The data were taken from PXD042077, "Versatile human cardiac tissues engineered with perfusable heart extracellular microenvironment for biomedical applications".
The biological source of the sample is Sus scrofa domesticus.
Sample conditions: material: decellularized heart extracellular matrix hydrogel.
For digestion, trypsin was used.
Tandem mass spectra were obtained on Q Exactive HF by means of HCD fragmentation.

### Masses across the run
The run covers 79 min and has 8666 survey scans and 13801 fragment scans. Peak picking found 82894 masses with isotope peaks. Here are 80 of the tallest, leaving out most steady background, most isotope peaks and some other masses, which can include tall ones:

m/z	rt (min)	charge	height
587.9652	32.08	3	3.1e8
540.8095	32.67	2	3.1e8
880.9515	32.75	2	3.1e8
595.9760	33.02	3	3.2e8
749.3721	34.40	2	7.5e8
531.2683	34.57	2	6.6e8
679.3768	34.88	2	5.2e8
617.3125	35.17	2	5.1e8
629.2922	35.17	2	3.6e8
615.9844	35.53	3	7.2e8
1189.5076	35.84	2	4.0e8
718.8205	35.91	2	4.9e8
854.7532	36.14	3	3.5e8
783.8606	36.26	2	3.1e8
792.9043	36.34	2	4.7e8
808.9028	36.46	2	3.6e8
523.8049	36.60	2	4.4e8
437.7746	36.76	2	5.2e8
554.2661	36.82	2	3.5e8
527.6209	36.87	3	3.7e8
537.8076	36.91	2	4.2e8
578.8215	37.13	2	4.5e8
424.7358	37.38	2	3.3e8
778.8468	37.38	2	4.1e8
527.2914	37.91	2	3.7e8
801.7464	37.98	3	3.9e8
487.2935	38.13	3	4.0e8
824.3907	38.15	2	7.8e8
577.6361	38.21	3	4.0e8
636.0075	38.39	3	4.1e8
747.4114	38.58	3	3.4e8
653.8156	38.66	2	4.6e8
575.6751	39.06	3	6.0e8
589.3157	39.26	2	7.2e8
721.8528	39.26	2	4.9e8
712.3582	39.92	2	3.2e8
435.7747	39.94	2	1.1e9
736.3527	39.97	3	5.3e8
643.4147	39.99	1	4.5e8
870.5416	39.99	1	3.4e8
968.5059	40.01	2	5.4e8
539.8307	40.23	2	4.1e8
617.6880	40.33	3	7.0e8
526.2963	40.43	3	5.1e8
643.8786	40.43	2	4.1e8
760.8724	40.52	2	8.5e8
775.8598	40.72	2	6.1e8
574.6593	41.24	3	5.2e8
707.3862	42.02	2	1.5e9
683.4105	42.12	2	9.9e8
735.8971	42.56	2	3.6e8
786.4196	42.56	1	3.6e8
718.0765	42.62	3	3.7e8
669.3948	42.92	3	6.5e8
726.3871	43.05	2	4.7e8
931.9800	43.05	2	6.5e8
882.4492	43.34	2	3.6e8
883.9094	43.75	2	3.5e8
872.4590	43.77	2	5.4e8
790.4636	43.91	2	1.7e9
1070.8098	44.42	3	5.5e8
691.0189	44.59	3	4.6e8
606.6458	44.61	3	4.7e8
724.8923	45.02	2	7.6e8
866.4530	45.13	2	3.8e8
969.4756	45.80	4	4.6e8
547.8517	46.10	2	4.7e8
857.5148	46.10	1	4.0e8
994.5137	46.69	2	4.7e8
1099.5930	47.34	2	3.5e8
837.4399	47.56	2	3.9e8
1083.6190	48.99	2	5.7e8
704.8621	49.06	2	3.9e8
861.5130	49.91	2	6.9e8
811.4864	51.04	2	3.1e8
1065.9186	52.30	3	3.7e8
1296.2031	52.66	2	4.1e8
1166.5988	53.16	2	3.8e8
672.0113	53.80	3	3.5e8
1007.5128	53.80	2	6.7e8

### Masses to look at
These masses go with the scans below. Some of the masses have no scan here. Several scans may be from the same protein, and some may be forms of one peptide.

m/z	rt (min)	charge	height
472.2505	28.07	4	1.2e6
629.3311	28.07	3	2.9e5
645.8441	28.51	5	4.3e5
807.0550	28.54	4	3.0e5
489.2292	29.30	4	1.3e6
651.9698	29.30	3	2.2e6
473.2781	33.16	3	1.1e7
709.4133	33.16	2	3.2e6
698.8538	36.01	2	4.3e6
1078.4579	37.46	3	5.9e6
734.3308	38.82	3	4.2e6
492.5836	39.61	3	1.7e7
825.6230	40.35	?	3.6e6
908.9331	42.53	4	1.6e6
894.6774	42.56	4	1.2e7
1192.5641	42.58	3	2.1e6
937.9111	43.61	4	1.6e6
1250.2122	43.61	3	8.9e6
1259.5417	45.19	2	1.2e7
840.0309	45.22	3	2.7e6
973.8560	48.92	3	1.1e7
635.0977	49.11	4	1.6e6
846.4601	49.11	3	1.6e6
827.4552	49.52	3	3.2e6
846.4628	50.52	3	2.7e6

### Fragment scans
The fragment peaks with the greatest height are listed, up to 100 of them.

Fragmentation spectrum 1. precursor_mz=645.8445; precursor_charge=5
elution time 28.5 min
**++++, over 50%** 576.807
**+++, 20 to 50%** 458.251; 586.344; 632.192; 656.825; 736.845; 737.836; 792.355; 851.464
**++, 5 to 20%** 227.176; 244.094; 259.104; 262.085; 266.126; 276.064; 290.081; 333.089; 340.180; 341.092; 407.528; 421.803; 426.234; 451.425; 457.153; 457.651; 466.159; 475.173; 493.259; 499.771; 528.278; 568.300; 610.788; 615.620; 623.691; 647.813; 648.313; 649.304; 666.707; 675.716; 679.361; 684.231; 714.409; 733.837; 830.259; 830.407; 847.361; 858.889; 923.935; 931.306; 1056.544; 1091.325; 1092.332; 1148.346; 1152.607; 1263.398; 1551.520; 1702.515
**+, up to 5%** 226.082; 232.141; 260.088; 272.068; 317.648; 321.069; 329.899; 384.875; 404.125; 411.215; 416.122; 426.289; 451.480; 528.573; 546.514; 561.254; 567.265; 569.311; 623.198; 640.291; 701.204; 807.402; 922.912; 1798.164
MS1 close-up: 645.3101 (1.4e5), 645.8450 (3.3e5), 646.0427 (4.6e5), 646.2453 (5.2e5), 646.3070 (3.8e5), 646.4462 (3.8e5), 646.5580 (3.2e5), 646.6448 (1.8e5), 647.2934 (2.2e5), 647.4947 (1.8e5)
ID: C(cam)EC(cam)EHNTC(cam)GDSC(cam)DQC(cam)C(cam)PGFHQKPWR, probability 0.99
Ions assigned:
ion	m/z
DQ internal	244.094
GDS internal	260.088
a2	262.085
HQ internal	266.126
b2-H2O	272.068
C(cam)D internal	276.064
b2	290.081
C(cam)C(cam) internal	321.069
C(cam)GD internal	333.089
y9+++	384.875
C(cam)DQ internal	404.125
y6++	426.234
b7-H2O++	457.153
b7-NH3++	457.651
y3	458.251
b7++	466.159
y7++	499.771
y8++	528.278
PGFHQ internal	567.265
y9-NH3++	568.300
y4-NH3	569.311
y9++	576.807
y4	586.344
b10-H2O++	623.198
b10-NH3++	623.691
b10++	632.192
y10-NH3++	648.313
y10++	656.825
b11-H2O++	666.707
b11++	675.716
y5	714.409
y11++	736.845
y12-NH3++	792.355
b6	830.259
y6	851.464
b7	931.306
b8	1091.325
b8 iso1	1092.332
b9	1148.346
y9	1152.607
b10	1263.398

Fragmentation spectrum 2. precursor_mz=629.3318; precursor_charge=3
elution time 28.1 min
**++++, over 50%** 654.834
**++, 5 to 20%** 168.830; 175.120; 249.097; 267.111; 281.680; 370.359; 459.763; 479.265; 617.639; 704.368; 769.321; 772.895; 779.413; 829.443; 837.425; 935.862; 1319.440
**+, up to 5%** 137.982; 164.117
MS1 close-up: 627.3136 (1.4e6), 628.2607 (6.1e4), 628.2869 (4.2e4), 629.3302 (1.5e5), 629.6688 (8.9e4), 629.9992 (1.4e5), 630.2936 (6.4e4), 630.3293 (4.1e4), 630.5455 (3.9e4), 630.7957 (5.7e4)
ID: LVEHVPGQPVRNPQC(cam)R, probability 0.90
Ions assigned:
ion	m/z
y1	175.120
EH-H2O internal	249.097
EH internal	267.111
b4	479.265
y11++	654.834
y12++	704.368
y13++	772.895
y14++	837.425

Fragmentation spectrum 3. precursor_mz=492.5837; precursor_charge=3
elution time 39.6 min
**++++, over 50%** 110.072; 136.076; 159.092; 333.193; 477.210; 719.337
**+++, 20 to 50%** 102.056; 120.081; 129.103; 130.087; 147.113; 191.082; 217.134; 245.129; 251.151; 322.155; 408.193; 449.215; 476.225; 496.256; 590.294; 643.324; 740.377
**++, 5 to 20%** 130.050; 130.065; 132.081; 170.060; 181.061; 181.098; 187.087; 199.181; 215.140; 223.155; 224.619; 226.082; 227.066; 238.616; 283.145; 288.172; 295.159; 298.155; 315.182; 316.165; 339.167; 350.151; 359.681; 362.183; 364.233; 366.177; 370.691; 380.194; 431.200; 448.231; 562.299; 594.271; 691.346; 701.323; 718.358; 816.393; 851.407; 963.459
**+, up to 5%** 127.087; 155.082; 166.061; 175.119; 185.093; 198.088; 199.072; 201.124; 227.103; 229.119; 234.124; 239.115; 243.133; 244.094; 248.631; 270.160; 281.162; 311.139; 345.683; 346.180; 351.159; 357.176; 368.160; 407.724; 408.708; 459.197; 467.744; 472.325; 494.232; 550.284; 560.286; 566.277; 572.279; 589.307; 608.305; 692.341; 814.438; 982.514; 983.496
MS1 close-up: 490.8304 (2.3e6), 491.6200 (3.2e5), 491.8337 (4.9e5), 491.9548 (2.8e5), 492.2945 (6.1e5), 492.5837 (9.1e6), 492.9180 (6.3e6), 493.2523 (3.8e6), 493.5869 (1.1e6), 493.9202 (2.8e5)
ID: QDLHLEPFYWK, probability 0.99
Ions assigned:
ion	m/z
imm(E)	102.056
imm(H)	110.072
imm(F)	120.081
y1-H2O	129.103
y1-NH3	130.087
imm(Y)	136.076
y1	147.113
imm(W)	159.092
DL-CO internal	201.124
LE-CO internal	215.140
PF-CO internal	217.134
LH-CO internal	223.155
b2-H2O	226.082
b2-NH3	227.066
EP internal	227.103
DL internal	229.119
b4-H2O++	238.616
LE internal	243.133
b2	244.094
PF internal	245.129
y3++	248.631
LH internal	251.151
FY-CO internal	283.145
b5-H2O++	295.159
FY internal	311.139
y2-H2O	315.182
y2-NH3	316.165
YW-CO internal	322.155
y2	333.193
b3-H2O	339.167
YW internal	350.151
b3	357.176
b6-H2O++	359.681
y5-NH3++	362.183
LHL internal	364.233
DLH internal	366.177
y5++	370.691
HLE internal	380.194
PFY internal	408.193
b4-H2O	476.225
b4-NH3	477.210
b4	494.232
y3	496.256
y8++	560.286
b9++	572.279
b5-H2O	589.307
b5-NH3	590.294
PFYW internal	594.271
y4	643.324
b6-H2O	718.358
b6-NH3	719.337
y5	740.377
b7-NH3	816.393
y6-H2O	851.407
b8-NH3	963.459

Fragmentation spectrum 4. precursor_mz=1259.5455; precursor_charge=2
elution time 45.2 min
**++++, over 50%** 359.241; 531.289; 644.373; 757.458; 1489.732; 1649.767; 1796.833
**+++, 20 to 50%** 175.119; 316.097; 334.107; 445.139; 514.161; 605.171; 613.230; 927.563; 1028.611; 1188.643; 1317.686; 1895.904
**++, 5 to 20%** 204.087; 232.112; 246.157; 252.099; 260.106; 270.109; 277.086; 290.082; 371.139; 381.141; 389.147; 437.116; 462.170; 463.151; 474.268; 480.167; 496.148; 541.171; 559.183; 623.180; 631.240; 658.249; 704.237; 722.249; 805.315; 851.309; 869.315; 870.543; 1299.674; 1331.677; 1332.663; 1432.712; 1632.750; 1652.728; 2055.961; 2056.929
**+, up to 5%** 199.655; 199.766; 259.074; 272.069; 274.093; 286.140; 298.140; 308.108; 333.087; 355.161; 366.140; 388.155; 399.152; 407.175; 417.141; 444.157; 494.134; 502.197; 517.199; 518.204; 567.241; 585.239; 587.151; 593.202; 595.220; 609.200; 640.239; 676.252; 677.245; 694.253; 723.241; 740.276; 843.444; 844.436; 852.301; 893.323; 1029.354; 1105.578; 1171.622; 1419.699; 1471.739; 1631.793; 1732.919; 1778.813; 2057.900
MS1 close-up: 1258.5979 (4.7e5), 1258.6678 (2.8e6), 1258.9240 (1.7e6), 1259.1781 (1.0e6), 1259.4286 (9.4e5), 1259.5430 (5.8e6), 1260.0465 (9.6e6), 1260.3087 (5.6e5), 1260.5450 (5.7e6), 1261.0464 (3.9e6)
ID: EGM(ox)EC(cam)VFC(cam)GDEC(cam)TGLLLGDLAR, probability 0.98
Ions assigned:
ion	m/z
y1	175.119
C(cam)V-CO internal	232.112
y2	246.157
M(ox)E-H2O internal	259.074
C(cam)V internal	260.106
b3-CH4SO	270.109
EC(cam)-H2O internal	272.069
M(ox)E internal	277.086
LGD internal	286.140
EC(cam) internal	290.082
FC(cam) internal	308.108
b3-H2O	316.097
C(cam)GD internal	333.087
b3	334.107
y3	359.241
EC(cam)V-H2O internal	371.139
EC(cam)V internal	389.147
b4-CH4SO	399.152
C(cam)VF internal	407.175
M(ox)EC(cam) internal	437.116
b4-H2O	445.139
b4	463.151
y4	474.268
GM(ox)EC(cam) internal	494.134
y5	531.289
b5-CH4SO	559.183
b5-H2O	605.171
b5	623.180
y6	644.373
b6-CH4SO	658.249
a6	694.253
b6-H2O	704.237
b6	722.249
y7	757.458
b7-CH4SO	805.315
b7-H2O	851.309
b7	869.315
y8	870.543
y9	927.563
y10	1028.611
b8	1029.354
y11-NH3	1171.622
y11	1188.643
y12-H2O	1299.674
y12	1317.686
y13	1432.712
y14	1489.732
y15-NH3	1632.750
y15	1649.767
y16-H2O	1778.813
y16	1796.833
y17	1895.904

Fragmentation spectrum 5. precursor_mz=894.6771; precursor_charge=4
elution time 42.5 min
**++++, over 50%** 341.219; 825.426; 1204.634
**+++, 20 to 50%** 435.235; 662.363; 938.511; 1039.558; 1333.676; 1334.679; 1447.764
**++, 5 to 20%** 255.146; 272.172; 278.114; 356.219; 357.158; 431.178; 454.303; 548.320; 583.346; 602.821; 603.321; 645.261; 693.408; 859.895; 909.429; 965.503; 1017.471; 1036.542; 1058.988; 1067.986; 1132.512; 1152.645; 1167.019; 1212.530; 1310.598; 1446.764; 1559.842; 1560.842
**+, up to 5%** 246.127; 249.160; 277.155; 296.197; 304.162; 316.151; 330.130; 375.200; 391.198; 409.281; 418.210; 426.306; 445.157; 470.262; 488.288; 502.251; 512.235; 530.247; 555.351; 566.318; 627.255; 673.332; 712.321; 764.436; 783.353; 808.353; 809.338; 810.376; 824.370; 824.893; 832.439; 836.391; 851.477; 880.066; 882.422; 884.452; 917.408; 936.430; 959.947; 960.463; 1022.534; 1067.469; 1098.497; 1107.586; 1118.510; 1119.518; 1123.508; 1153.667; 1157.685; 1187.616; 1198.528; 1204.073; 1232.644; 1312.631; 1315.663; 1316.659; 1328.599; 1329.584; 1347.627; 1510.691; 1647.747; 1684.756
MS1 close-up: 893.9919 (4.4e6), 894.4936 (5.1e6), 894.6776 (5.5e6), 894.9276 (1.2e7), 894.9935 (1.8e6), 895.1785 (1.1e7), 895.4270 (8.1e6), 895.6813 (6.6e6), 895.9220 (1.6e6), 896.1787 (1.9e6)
ID: SLDDVDYKPWQYHAVTDTEC(cam)LTLYNIYPR, probability 0.99
Ions assigned:
ion	m/z
LY-CO internal	249.160
y2-NH3	255.146
y2	272.172
LY internal	277.155
YN internal	278.114
b3	316.151
DDV internal	330.130
LYN internal	391.198
y3-NH3	418.210
b4	431.178
y3	435.235
DDVD internal	445.157
a5	502.251
b5-H2O	512.235
b5	530.247
y4	548.320
y5	662.363
PWQYH internal	712.321
PWQYHA internal	783.353
b13++	824.370
y6	825.426
b14++	859.895
b22+++	880.066
b15++	909.429
b8	936.430
y7	938.511
b16++	959.947
b17++	1017.471
y8-NH3	1022.534
y8	1039.558
b18-H2O++	1058.988
b18++	1067.986
b19-H2O++	1123.508
b19++	1132.512
y9	1152.645
b20++	1212.530
b22-H2O++	1310.598
b11	1347.627
b12	1510.691
b13	1647.747

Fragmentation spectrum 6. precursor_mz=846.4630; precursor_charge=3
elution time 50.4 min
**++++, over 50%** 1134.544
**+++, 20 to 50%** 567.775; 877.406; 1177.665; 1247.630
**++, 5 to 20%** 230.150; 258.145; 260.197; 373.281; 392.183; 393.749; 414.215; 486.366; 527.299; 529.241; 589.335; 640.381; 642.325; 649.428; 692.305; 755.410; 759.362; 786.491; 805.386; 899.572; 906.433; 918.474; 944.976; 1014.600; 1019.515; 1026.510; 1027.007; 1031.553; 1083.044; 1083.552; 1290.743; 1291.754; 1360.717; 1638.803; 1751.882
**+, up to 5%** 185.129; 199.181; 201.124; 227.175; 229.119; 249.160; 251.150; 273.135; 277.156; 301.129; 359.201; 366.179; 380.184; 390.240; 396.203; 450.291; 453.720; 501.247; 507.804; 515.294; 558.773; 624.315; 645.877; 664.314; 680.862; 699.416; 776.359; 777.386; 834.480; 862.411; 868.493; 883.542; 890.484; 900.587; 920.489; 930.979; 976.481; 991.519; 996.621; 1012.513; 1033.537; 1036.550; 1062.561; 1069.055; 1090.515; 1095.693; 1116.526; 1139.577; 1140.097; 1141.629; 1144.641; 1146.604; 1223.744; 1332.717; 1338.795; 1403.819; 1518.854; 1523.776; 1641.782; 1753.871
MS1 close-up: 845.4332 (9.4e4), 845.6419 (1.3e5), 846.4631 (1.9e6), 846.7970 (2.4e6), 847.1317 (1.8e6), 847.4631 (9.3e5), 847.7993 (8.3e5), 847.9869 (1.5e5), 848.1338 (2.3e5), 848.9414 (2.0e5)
ID: (cam)-TVTREDFLDILYDIHYILIK, probability 0.35; or other, probability 0.65
Ions assigned:
ion	m/z
IL-CO internal	199.181
VT internal	201.124
IL internal	227.175
LD internal	229.119
a2	230.150
LY-CO internal	249.160
IH internal	251.150
b2	258.145
y2	260.197
HY-CO internal	273.135
LY internal	277.156
HY internal	301.129
DIH internal	366.179
y3	373.281
b6++	380.184
ILY internal	390.240
LYD internal	392.183
y6++	393.749
IHY internal	414.215
y7++	450.291
b7++	453.720
y4	486.366
y8++	507.804
b4	515.294
IHYI internal	527.299
YDIH internal	529.241
b9-H2O++	558.773
b9++	567.775
y9++	589.335
b10++	624.315
y10++	645.877
y5	649.428
b11++	680.862
b6	759.362
y6	786.491
y7	899.572
b7	906.433
b15++	944.976
a8	991.519
y8	1014.600
b8	1019.515
b16++	1026.510
b16++ iso1	1027.007
b17++	1083.044
b17++ iso1	1083.552
b9-H2O	1116.526
b9	1134.544
y9	1177.665
b10	1247.630
y10	1290.743
y10 iso1	1291.754
a11	1332.717
b11	1360.717
y11	1403.819
y12	1518.854
b12	1523.776
b13	1638.803
b14	1751.882

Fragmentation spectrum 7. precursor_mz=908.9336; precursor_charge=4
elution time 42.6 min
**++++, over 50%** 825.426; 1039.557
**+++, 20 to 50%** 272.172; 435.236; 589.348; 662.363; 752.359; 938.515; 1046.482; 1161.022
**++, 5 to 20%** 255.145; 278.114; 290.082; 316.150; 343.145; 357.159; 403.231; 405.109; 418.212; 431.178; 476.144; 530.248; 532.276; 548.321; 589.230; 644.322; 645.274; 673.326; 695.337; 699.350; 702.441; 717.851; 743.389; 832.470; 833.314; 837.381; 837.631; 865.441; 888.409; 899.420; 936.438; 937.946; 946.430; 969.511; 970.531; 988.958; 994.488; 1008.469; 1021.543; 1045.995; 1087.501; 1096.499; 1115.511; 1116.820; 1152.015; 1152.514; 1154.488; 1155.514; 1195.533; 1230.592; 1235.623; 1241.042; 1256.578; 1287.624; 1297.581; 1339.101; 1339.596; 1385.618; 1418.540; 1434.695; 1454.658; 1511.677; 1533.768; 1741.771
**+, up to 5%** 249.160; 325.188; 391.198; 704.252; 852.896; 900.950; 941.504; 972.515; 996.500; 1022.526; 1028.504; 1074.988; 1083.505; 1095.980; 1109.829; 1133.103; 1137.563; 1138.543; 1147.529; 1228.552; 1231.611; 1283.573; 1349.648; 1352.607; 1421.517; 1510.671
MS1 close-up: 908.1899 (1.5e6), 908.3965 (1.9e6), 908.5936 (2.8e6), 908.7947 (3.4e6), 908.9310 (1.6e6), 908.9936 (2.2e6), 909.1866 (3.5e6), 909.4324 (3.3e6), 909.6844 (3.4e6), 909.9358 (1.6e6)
Against scan 5, the neutral mass is about 57.03 Da heavier. Shared peaks include scan 5's b12, y2, y3, y4, y5, y6, y7 and y8. Shifted by that mass, divided by the ion's charge: that scan's b13++ to 852.896, b14++ to 888.409, b15++ to 937.946, b18++ to 1096.499, b19++ to 1161.022.
ID: SLDDVDYKPWQYH(cam)AVTDTEC(cam)LTLYNIYPR, probability 0.80; or other, probability 0.20
Ions assigned:
ion	m/z
y2-NH3	255.145
y2	272.172
YN internal	278.114
EC(cam) internal	290.082
b3	316.150
LYN internal	391.198
y3-NH3	418.212
b4	431.178
y3	435.236
b5	530.248
y4	548.321
b6	645.274
y5	662.363
y6	825.426
b13++	852.896
b14++	888.409
b8	936.438
b15++	937.946
y7	938.515
y8-H2O	1021.543
y8-NH3	1022.526
y8	1039.557
b18-H2O++	1087.501
b18++	1096.499
b19-H2O++	1152.015
b19-NH3++	1152.514
b19++	1161.022
b20++	1241.042
b21++	1297.581
b22-H2O++	1339.101
b22-NH3++	1339.596
b12	1510.671
b12 iso1	1511.677

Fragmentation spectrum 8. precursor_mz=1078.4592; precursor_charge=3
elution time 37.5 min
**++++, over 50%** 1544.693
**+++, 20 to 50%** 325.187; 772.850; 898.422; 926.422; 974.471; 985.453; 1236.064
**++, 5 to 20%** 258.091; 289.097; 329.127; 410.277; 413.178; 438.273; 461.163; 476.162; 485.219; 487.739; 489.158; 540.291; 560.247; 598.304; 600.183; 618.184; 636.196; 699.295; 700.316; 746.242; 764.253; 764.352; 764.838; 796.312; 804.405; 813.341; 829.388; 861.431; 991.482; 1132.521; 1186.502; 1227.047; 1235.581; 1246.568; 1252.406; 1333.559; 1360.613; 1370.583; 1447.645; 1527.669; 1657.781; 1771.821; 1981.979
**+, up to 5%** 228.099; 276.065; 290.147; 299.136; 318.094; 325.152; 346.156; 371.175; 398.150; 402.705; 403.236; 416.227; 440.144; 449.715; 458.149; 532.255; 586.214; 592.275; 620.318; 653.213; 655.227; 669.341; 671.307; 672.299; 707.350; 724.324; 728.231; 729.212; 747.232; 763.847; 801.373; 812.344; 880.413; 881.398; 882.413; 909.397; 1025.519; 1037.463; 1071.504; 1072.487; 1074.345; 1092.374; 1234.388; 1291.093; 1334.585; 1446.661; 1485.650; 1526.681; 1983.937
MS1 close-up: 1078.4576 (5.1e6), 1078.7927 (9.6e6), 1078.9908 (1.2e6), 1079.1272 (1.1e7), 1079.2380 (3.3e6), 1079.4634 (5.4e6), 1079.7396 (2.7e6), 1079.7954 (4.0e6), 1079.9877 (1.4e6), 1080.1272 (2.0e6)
ID: GTSDDC(cam)QPC(cam)AC(cam)PLNIPSNNFSPTC(cam)HLDR, probability 0.99
Ions assigned:
ion	m/z
b3-H2O	228.099
PC(cam) internal	258.091
DC(cam) internal	276.065
C(cam)Q internal	289.097
y2	290.147
PSN internal	299.136
SDD internal	318.094
PLN internal	325.187
PC(cam)A internal	329.127
C(cam)PL internal	371.175
y3	403.236
PSNN internal	413.178
PLNI internal	438.273
y7++	449.715
b5-H2O	458.149
b5	476.162
C(cam)PLN internal	485.219
PC(cam)AC(cam) internal	489.158
y4	540.291
PSNNF internal	560.247
PC(cam)AC(cam)P internal	586.214
b6-H2O	618.184
b6	636.196
y11-NH3++	672.299
PC(cam)AC(cam)PL internal	699.295
y5	700.316
y12++	724.324
b7-H2O	746.242
b7-NH3	747.232
y13-H2O++	763.847
b7	764.253
y13-H2O++ iso1	764.352
y13++	772.850
y6	801.373
y14++	829.388
y7-H2O	880.413
y7-NH3	881.398
y7	898.422
y8	985.453
y17++	991.482
y18++	1071.504
b10	1092.374
y9	1132.521
y21-NH3++	1227.047
b11-H2O	1234.388
y10	1246.568
b11	1252.406
y11	1360.613
y12	1447.645
y13-H2O	1526.681
y13-NH3	1527.669
y13	1544.693
y14	1657.781
y15	1771.821

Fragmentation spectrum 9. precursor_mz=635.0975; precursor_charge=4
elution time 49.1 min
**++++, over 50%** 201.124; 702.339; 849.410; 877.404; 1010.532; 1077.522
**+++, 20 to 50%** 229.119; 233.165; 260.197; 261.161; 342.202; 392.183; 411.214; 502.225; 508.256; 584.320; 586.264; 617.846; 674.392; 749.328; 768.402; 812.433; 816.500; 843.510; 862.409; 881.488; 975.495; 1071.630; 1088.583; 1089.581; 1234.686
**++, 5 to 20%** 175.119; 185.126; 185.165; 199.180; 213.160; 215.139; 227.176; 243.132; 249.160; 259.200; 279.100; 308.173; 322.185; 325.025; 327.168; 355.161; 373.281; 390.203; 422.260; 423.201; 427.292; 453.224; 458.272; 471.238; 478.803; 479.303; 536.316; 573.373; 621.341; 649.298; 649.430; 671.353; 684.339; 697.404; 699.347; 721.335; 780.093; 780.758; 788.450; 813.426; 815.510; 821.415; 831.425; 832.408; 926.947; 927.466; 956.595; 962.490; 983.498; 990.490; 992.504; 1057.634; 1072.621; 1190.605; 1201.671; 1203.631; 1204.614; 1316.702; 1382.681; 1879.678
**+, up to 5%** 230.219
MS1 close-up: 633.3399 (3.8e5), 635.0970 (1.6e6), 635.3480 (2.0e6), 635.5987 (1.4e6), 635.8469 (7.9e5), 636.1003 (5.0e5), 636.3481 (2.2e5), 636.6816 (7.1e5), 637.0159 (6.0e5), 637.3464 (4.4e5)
ID: TVTREDFLDILYDIH(cam)YILIK, probability 0.90
Ions assigned:
ion	m/z
b2	201.124
y2	260.197
LDI internal	342.202
y3	373.281
LYD internal	392.183
y6++	422.260
DIH(cam) internal	423.201
b4	458.272
IH(cam)Y internal	471.238
y7++	478.803
TRED internal	502.225
y8++	536.316
IH(cam)YI internal	584.320
YDIH(cam) internal	586.264
y9++	617.846
y5	649.430
y10++	674.392
b6-H2O	684.339
b6	702.339
y12++	788.450
a7	821.415
y6	843.510
b7	849.410
y7	956.595
b8	962.490
y8	1071.630
b9	1077.522
b10	1190.605
y9	1234.686

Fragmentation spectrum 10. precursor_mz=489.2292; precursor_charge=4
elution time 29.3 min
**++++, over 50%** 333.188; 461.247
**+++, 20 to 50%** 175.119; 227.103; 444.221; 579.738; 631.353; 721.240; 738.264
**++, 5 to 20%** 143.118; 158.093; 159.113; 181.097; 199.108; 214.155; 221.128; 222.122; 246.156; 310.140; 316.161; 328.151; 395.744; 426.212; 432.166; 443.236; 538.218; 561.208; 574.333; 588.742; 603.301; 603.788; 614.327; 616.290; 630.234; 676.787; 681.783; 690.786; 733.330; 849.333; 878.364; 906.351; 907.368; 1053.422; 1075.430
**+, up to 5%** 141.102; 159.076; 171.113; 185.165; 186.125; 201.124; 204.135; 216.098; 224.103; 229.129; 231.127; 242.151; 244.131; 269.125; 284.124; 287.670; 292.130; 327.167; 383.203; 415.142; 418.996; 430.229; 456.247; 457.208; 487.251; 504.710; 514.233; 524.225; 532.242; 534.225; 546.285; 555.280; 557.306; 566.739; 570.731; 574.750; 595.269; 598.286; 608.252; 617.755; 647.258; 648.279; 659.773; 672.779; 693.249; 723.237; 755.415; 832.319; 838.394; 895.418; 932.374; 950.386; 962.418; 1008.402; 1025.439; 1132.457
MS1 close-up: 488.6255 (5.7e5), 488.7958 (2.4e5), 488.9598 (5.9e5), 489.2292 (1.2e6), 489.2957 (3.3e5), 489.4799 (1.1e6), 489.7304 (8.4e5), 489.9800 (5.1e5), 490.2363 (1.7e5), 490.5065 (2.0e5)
ID: RC(cam)DEC(cam)KPETFGLQSAR, probability 0.99
Ions assigned:
ion	m/z
GL-CO internal	143.118
y1-NH3	158.093
SA internal	159.076
GL internal	171.113
y1	175.119
PE-CO internal	199.108
LQ-CO internal	214.155
QS internal	216.098
y4-H2O++	222.122
PE internal	227.103
y2-NH3	229.129
y4++	231.127
LQ internal	242.151
y2	246.156
y5++	287.670
PET-H2O internal	310.140
y3-NH3	316.161
PET internal	328.151
y3	333.188
b3-NH3	415.142
b3	432.166
y4-H2O	443.236
y4-NH3	444.221
KPET internal	456.247
y4	461.247
PETFG internal	532.242
b8++	538.218
y5-NH3	557.306
b4	561.208
y5	574.333
b9-H2O++	579.738
b9++	588.742
y6-NH3	614.327
y6	631.353
b11-H2O++	681.783
b11++	690.786
a5	693.249
b5	721.240
b6	849.333
b8	1075.430

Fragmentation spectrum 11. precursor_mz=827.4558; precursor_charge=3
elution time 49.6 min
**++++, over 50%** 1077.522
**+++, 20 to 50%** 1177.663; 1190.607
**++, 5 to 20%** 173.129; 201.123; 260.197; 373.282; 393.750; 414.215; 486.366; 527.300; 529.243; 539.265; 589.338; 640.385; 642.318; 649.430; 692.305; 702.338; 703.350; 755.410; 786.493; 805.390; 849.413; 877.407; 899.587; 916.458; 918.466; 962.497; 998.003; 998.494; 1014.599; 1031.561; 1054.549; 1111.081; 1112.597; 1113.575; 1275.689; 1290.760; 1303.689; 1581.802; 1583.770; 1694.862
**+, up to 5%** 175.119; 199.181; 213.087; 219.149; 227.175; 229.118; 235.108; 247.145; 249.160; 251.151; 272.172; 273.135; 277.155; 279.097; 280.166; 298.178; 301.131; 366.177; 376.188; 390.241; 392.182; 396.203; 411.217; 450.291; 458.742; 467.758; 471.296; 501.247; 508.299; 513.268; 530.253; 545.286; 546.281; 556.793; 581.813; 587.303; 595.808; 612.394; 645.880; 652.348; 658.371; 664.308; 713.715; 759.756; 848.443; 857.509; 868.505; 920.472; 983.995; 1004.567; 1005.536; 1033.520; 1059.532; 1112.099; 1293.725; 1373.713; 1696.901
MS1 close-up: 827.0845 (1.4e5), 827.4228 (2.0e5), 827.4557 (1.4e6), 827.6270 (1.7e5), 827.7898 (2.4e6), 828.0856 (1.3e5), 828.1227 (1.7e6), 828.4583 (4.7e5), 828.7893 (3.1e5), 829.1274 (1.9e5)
Relative to scan 9, the neutral mass is about 57.02 Da lighter. The peaks in common include that scan's b6, b7, b8, b9, b10, y2, y3 and y5. Shifted by that mass, divided by the ion's charge: that scan's y6 to 786.493, y6++ to 393.750, y7++ to 450.291, y8 to 1014.599, y9 to 1177.663.
ID: TVTREDFLDILYDIHYILIK, probability 0.99
Ions assigned:
ion	m/z
a2	173.129
IL-CO internal	199.181
b2	201.123
IL internal	227.175
LD internal	229.118
LY-CO internal	249.160
IH internal	251.151
y2	260.197
HY-CO internal	273.135
LY internal	277.155
YD internal	279.097
HY internal	301.131
DIH internal	366.177
y3	373.282
DFL internal	376.188
ILY internal	390.241
LYD internal	392.182
y6++	393.750
IHY internal	414.215
y7++	450.291
y4	486.366
IHYI internal	527.300
YDIH internal	529.243
b9-H2O++	530.253
b9++	539.265
y9++	589.338
b10++	595.808
y10++	645.880
y5	649.430
b11++	652.348
b6	702.338
y6	786.493
b7	849.413
b15++	916.458
b8	962.497
b16++	998.003
y8	1014.599
b17++	1054.549
b9	1077.522
b18++	1111.081
y9	1177.663
b10	1190.607
a11	1275.689
y10	1290.760
b11	1303.689
b13	1581.802
b14	1694.862

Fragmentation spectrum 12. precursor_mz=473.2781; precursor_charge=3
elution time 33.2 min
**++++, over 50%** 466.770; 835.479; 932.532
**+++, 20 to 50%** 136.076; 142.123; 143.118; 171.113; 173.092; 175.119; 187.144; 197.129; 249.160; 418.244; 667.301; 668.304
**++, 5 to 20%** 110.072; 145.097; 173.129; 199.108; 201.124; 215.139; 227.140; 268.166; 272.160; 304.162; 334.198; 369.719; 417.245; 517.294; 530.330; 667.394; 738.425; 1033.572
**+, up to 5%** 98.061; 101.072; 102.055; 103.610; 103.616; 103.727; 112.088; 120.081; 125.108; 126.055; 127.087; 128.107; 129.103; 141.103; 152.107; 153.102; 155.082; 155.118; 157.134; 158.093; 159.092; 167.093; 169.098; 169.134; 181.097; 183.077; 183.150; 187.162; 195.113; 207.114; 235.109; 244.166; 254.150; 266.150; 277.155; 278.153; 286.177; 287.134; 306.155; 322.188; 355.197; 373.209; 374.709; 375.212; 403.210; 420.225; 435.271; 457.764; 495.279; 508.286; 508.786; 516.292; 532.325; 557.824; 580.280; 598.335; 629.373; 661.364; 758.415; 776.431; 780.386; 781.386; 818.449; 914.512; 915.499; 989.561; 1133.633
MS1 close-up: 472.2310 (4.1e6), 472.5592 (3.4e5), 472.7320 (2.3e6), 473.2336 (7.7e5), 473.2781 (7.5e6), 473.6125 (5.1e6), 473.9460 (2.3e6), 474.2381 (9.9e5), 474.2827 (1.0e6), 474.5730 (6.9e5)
ID: ITAVTPPAHLIER, probability 0.99
Ions assigned:
ion	m/z
imm(E)	102.055
imm(H)	110.072
imm(R-NH3)	112.088
PA-CO internal	141.103
AV-CO internal	143.118
TA-CO internal	145.097
TA-H2O internal	155.082
y1-NH3	158.093
PA internal	169.098
AV internal	171.113
TA internal	173.092
VT-CO internal	173.129
y1	175.119
TP-H2O internal	181.097
a2	187.144
PP internal	195.113
b2-H2O	197.129
TP internal	199.108
VT internal	201.124
b2	215.139
TAV-H2O internal	254.150
PPA internal	266.150
b3-H2O	268.166
TAV internal	272.160
b3	286.177
y2-NH3	287.134
y2	304.162
PAH internal	306.155
AHL internal	322.188
y5++	334.198
y6++	369.719
TAVT internal	373.209
PPAH internal	403.210
y3	417.245
y7++	418.244
AHLI internal	435.271
y8-H2O++	457.764
y8++	466.770
y9-H2O++	508.286
y9-NH3++	508.786
PPAHL internal	516.292
y9++	517.294
y4	530.330
PAHLI internal	532.325
PPAHLI internal	629.373
PAHLIE internal	661.364
y5	667.394
y6	738.425
y7-NH3	818.449
y7	835.479
y8-NH3	915.499
y8	932.532
y9	1033.572

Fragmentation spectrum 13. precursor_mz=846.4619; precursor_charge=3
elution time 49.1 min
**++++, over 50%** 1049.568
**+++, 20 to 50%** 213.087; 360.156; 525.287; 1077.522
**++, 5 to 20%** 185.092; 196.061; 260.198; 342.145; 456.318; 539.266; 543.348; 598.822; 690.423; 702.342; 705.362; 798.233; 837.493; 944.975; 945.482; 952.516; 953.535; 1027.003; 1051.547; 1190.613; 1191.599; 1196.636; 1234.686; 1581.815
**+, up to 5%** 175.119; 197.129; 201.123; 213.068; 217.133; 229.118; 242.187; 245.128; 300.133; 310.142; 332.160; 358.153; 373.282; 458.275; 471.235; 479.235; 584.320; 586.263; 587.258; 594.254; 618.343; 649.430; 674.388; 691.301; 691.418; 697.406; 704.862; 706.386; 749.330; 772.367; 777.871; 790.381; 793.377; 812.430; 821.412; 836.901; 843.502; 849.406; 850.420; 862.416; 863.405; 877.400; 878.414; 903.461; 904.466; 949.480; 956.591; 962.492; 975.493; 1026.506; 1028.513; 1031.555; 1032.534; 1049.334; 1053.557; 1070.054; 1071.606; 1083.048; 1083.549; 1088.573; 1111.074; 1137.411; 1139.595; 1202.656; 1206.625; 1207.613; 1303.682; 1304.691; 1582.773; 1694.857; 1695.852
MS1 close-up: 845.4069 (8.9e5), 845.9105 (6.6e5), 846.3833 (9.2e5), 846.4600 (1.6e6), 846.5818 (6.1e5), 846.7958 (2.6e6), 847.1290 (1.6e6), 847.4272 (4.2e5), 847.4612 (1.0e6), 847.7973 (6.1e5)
The same neutral mass as scan 9, at another charge and at about the same time. Recurring here: that scan's b10, y2, y3, y5, y6, y7, y9 and y10++.
ID: TVTREDFLDILYDIH(cam)YILIK, probability 0.90
Ions assigned:
ion	m/z
b2	201.123
y2-H2O	242.187
y2	260.198
y3	373.282
b4	458.275
IH(cam)Y internal	471.235
b9++	539.266
IH(cam)YI internal	584.320
YDIH(cam) internal	586.263
y5	649.430
y10++	674.388
b6	702.342
a7	821.412
y6	843.502
b7	849.406
b15++	944.975
b8-NH3	945.482
y7	956.591
b8	962.492
b16++	1026.506
b16++ iso1	1027.003
y16-H2O++	1031.555
y8	1071.606
b9	1077.522
b17++	1083.048
b17++ iso1	1083.549
b18++	1139.595
b10	1190.613
y9	1234.686
b11	1303.682
b11 iso1	1304.691
b14	1694.857
b14 iso1	1695.852

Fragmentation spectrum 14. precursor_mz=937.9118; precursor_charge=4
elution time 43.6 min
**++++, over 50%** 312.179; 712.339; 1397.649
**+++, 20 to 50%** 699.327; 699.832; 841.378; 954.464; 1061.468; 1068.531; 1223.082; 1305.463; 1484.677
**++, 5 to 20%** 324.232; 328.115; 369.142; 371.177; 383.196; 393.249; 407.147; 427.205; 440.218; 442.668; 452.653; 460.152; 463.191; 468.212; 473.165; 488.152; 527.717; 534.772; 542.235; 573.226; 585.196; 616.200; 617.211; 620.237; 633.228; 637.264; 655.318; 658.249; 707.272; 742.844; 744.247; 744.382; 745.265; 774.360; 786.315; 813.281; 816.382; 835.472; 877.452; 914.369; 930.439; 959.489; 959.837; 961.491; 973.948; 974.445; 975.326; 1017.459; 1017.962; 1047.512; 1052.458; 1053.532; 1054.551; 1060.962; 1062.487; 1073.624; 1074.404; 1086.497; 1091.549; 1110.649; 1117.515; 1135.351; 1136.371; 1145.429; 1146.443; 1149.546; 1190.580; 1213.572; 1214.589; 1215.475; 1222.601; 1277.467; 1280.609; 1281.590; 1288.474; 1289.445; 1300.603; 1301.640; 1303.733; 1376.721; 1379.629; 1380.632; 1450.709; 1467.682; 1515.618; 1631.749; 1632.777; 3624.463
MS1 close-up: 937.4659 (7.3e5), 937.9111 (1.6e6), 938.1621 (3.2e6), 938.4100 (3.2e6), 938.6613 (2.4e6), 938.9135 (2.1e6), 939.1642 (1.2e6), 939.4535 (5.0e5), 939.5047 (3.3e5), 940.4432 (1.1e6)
ID: GLPDDC(cam)QQC(cam)AC(cam)PLISSSNNFSPSC(cam)VLEGLDDHR, probability 0.99
Ions assigned:
ion	m/z
y2	312.179
PLI internal	324.232
PDD internal	328.115
C(cam)PL internal	371.177
b4	383.196
y3	427.205
SNNF internal	463.191
y4	542.235
PDDC(cam)Q internal	616.200
y5	655.318
b6	658.249
y12++	699.327
y12++ iso1	699.832
y6	712.339
y13++	742.844
b7	786.315
y14++	816.382
y7	841.378
b8	914.369
y16++	930.439
y8	954.464
y17++	973.948
y17++ iso1	974.445
y18++	1017.459
y18++ iso1	1017.962
y19-NH3++	1052.458
y9	1053.532
y19++	1060.962
y19++ iso1	1061.468
b9	1074.404
y20++	1117.515
b10	1145.429
b10 iso1	1146.443
y10	1213.572
y22++	1222.601
a11	1277.467
y11	1300.603
b11	1305.463
y12-H2O	1379.629
y12-NH3	1380.632
y12	1397.649
y13-NH3	1467.682
y13	1484.677
b13	1515.618
y14	1631.749

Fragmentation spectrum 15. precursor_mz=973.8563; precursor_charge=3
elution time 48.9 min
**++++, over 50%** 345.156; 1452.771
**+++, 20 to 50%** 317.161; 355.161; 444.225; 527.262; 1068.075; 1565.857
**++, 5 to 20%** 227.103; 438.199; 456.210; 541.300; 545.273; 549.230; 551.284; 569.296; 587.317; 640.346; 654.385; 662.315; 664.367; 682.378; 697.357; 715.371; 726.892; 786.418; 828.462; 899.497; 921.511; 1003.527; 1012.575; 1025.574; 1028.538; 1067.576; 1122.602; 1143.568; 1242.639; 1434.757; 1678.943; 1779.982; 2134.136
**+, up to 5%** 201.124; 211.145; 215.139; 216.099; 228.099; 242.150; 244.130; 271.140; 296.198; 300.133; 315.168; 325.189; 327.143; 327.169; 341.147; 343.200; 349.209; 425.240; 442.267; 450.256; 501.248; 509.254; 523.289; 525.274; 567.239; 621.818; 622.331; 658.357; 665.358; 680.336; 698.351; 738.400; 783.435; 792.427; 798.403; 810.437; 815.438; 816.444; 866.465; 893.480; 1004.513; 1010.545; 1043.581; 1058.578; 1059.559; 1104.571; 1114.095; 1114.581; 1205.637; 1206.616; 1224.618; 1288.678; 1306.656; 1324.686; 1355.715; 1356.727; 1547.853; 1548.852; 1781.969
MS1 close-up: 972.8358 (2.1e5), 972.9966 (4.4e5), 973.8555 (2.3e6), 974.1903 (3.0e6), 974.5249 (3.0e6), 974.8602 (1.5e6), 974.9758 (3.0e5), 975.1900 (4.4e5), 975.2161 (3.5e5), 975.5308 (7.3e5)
ID: (cam)-TWVTLQPEQTILPLVDEALQHTTTK, probability 0.75; or other, probability 0.25
Ions assigned:
ion	m/z
VT internal	201.124
LP internal	211.145
TL internal	215.139
PE internal	227.103
LQ internal	242.150
a2	317.161
TLQ-H2O internal	325.189
b2-H2O	327.143
TLQ internal	343.200
b2	345.156
y3	349.209
QPE internal	355.161
PLVD internal	425.240
VTLQ internal	442.267
b3	444.225
y4	450.256
PEQT internal	456.210
b4-H2O	527.262
b4	545.273
PEQTI internal	569.296
y5	587.317
y11++	621.818
b5-H2O	640.346
b5	658.357
PEQTIL internal	682.378
y6-NH3	698.351
y6	715.371
y13++	726.892
y14++	783.435
b6	786.418
y7	828.462
y8	899.497
y9	1028.538
y19-H2O++	1058.578
y19++	1067.576
y19++ iso1	1068.075
y20-H2O++	1122.602
y10	1143.568
y11-H2O	1224.618
y11	1242.639
y12	1355.715
y12 iso1	1356.727
y13-H2O	1434.757
y13	1452.771
y14-H2O	1547.853
y14-H2O iso1	1548.852
y14	1565.857
y15	1678.943
y16	1779.982
y19	2134.136

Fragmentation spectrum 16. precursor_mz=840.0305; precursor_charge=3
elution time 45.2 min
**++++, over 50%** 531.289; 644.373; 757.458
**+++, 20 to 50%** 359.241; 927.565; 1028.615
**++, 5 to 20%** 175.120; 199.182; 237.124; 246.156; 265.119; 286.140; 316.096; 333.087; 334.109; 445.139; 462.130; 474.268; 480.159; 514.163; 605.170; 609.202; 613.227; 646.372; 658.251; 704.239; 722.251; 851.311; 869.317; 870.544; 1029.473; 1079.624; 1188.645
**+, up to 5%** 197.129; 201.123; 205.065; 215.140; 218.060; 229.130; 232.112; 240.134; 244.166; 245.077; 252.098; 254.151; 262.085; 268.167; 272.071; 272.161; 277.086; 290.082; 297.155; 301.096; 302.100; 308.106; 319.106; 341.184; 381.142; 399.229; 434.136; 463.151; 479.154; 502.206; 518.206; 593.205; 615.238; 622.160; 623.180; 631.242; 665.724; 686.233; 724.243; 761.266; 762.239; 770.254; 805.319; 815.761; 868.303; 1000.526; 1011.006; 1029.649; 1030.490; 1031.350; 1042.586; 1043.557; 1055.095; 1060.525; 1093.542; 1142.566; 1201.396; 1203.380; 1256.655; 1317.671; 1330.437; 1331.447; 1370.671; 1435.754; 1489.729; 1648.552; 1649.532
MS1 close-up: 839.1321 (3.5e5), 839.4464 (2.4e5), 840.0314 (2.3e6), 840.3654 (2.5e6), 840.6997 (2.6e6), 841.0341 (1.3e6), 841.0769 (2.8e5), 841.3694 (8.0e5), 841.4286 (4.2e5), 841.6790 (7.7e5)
The same neutral mass as scan 4, in a different charge state and at about the same time. Recurring here: scan 4's y6, y7, y8, y9, y10, y11, y12 and y14.
ID: EGM(ox)EC(cam)VFC(cam)GDEC(cam)TGLLLGDLAR, probability 0.99
Ions assigned:
ion	m/z
y1	175.120
GM(ox) internal	205.065
C(cam)G internal	218.060
y2-NH3	229.130
DE internal	245.077
y2	246.156
TGL-H2O internal	254.151
C(cam)T internal	262.085
EC(cam)-H2O internal	272.071
TGL internal	272.161
M(ox)E internal	277.086
LGD internal	286.140
EC(cam) internal	290.082
C(cam)TG-H2O internal	301.096
GDE internal	302.100
FC(cam) internal	308.106
b3-H2O	316.096
C(cam)TG internal	319.106
C(cam)GD internal	333.087
b3	334.109
y3	359.241
b4-H2O	445.139
C(cam)GDE internal	462.130
b4	463.151
y4	474.268
FC(cam)GD internal	480.159
y5	531.289
b5-H2O	605.170
b5	623.180
y6	644.373
b6-CH4SO	658.251
b6-H2O	704.239
b6	722.251
y7	757.458
b7-CH4SO	805.319
b7-H2O	851.311
b7	869.317
y8	870.544
y9	927.565
y10	1028.615
y11	1188.645
b10	1201.396
y12	1317.671
b11	1330.437
b11 iso1	1331.447
y14	1489.729
b14	1648.552

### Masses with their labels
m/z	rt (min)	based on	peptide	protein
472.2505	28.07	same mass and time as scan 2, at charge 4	LVEHVPGQPVRNPQC(cam)R	Laminin subunit alpha-2 (A0A8D1EP26)
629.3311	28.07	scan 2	LVEHVPGQPVRNPQC(cam)R	Laminin subunit alpha-2 (A0A8D1EP26)
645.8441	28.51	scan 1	C(cam)EC(cam)EHNTC(cam)GDSC(cam)DQC(cam)C(cam)PGFHQKPWR	Laminin subunit alpha-2 (A0A8D1EP26)
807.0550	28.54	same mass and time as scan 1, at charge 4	C(cam)EC(cam)EHNTC(cam)GDSC(cam)DQC(cam)C(cam)PGFHQKPWR	Laminin subunit alpha-2 (A0A8D1EP26)
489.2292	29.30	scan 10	RC(cam)DEC(cam)KPETFGLQSAR	Laminin subunit alpha-2 (A0A8D1EP26)
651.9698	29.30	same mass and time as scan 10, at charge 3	RC(cam)DEC(cam)KPETFGLQSAR	Laminin subunit alpha-2 (A0A8D1EP26)
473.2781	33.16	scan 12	ITAVTPPAHLIER	Laminin subunit alpha-2 (A0A8D1EP26)
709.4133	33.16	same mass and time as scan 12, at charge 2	ITAVTPPAHLIER	Laminin subunit alpha-2 (A0A8D1EP26)
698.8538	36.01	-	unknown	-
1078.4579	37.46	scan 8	GTSDDC(cam)QPC(cam)AC(cam)PLNIPSNNFSPTC(cam)HLDR	Laminin subunit alpha-2 (A0A8D1EP26)
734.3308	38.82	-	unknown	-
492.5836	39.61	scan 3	QDLHLEPFYWK	Laminin subunit alpha-2 (A0A8D1EP26)
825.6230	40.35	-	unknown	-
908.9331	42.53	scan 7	SLDDVDYKPWQYH(cam)AVTDTEC(cam)LTLYNIYPR (uncertain)	Laminin subunit alpha-2 (A0A8D1EP26), if the peptide is right
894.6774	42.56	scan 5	SLDDVDYKPWQYHAVTDTEC(cam)LTLYNIYPR	Laminin subunit alpha-2 (A0A8D1EP26)
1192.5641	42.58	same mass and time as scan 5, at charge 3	SLDDVDYKPWQYHAVTDTEC(cam)LTLYNIYPR	Laminin subunit alpha-2 (A0A8D1EP26)
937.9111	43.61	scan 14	GLPDDC(cam)QQC(cam)AC(cam)PLISSSNNFSPSC(cam)VLEGLDDHR	Laminin subunit alpha-2 (A0A8D1EP26)
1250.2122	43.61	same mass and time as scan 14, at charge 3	GLPDDC(cam)QQC(cam)AC(cam)PLISSSNNFSPSC(cam)VLEGLDDHR	Laminin subunit alpha-2 (A0A8D1EP26)
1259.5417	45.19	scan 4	EGM(ox)EC(cam)VFC(cam)GDEC(cam)TGLLLGDLAR	Laminin subunit alpha-2 (A0A8D1EP26)
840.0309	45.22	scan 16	EGM(ox)EC(cam)VFC(cam)GDEC(cam)TGLLLGDLAR	Laminin subunit alpha-2 (A0A8D1EP26)
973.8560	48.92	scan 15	(cam)-TWVTLQPEQTILPLVDEALQHTTTK (uncertain)	Laminin subunit alpha-2 (A0A8D1EP26), if the peptide is right
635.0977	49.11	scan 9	TVTREDFLDILYDIH(cam)YILIK	Laminin subunit alpha-2 (A0A8D1EP26)
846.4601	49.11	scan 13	TVTREDFLDILYDIH(cam)YILIK	Laminin subunit alpha-2 (A0A8D1EP26)
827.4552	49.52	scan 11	TVTREDFLDILYDIHYILIK	Laminin subunit alpha-2 (A0A8D1EP26)
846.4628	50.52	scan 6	(cam)-TVTREDFLDILYDIHYILIK (only a guess)	Laminin subunit alpha-2 (A0A8D1EP26), if the peptide is right

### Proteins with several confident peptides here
- Scans 1, 2, 3, 4, 5, 8, 9, 10, 11, 12, 13, 14 and 16: 10 peptides of Laminin subunit alpha-2 (A0A8D1EP26). These scans cover residues 73-88, 161-189, 311-335, 804-831, 952-967, 1231-1241, 1328-1347, 1372-1384, 1466-1498 and 1572-1593 of its 3128 residues. Scans 6, 7 and 15 may belong here too.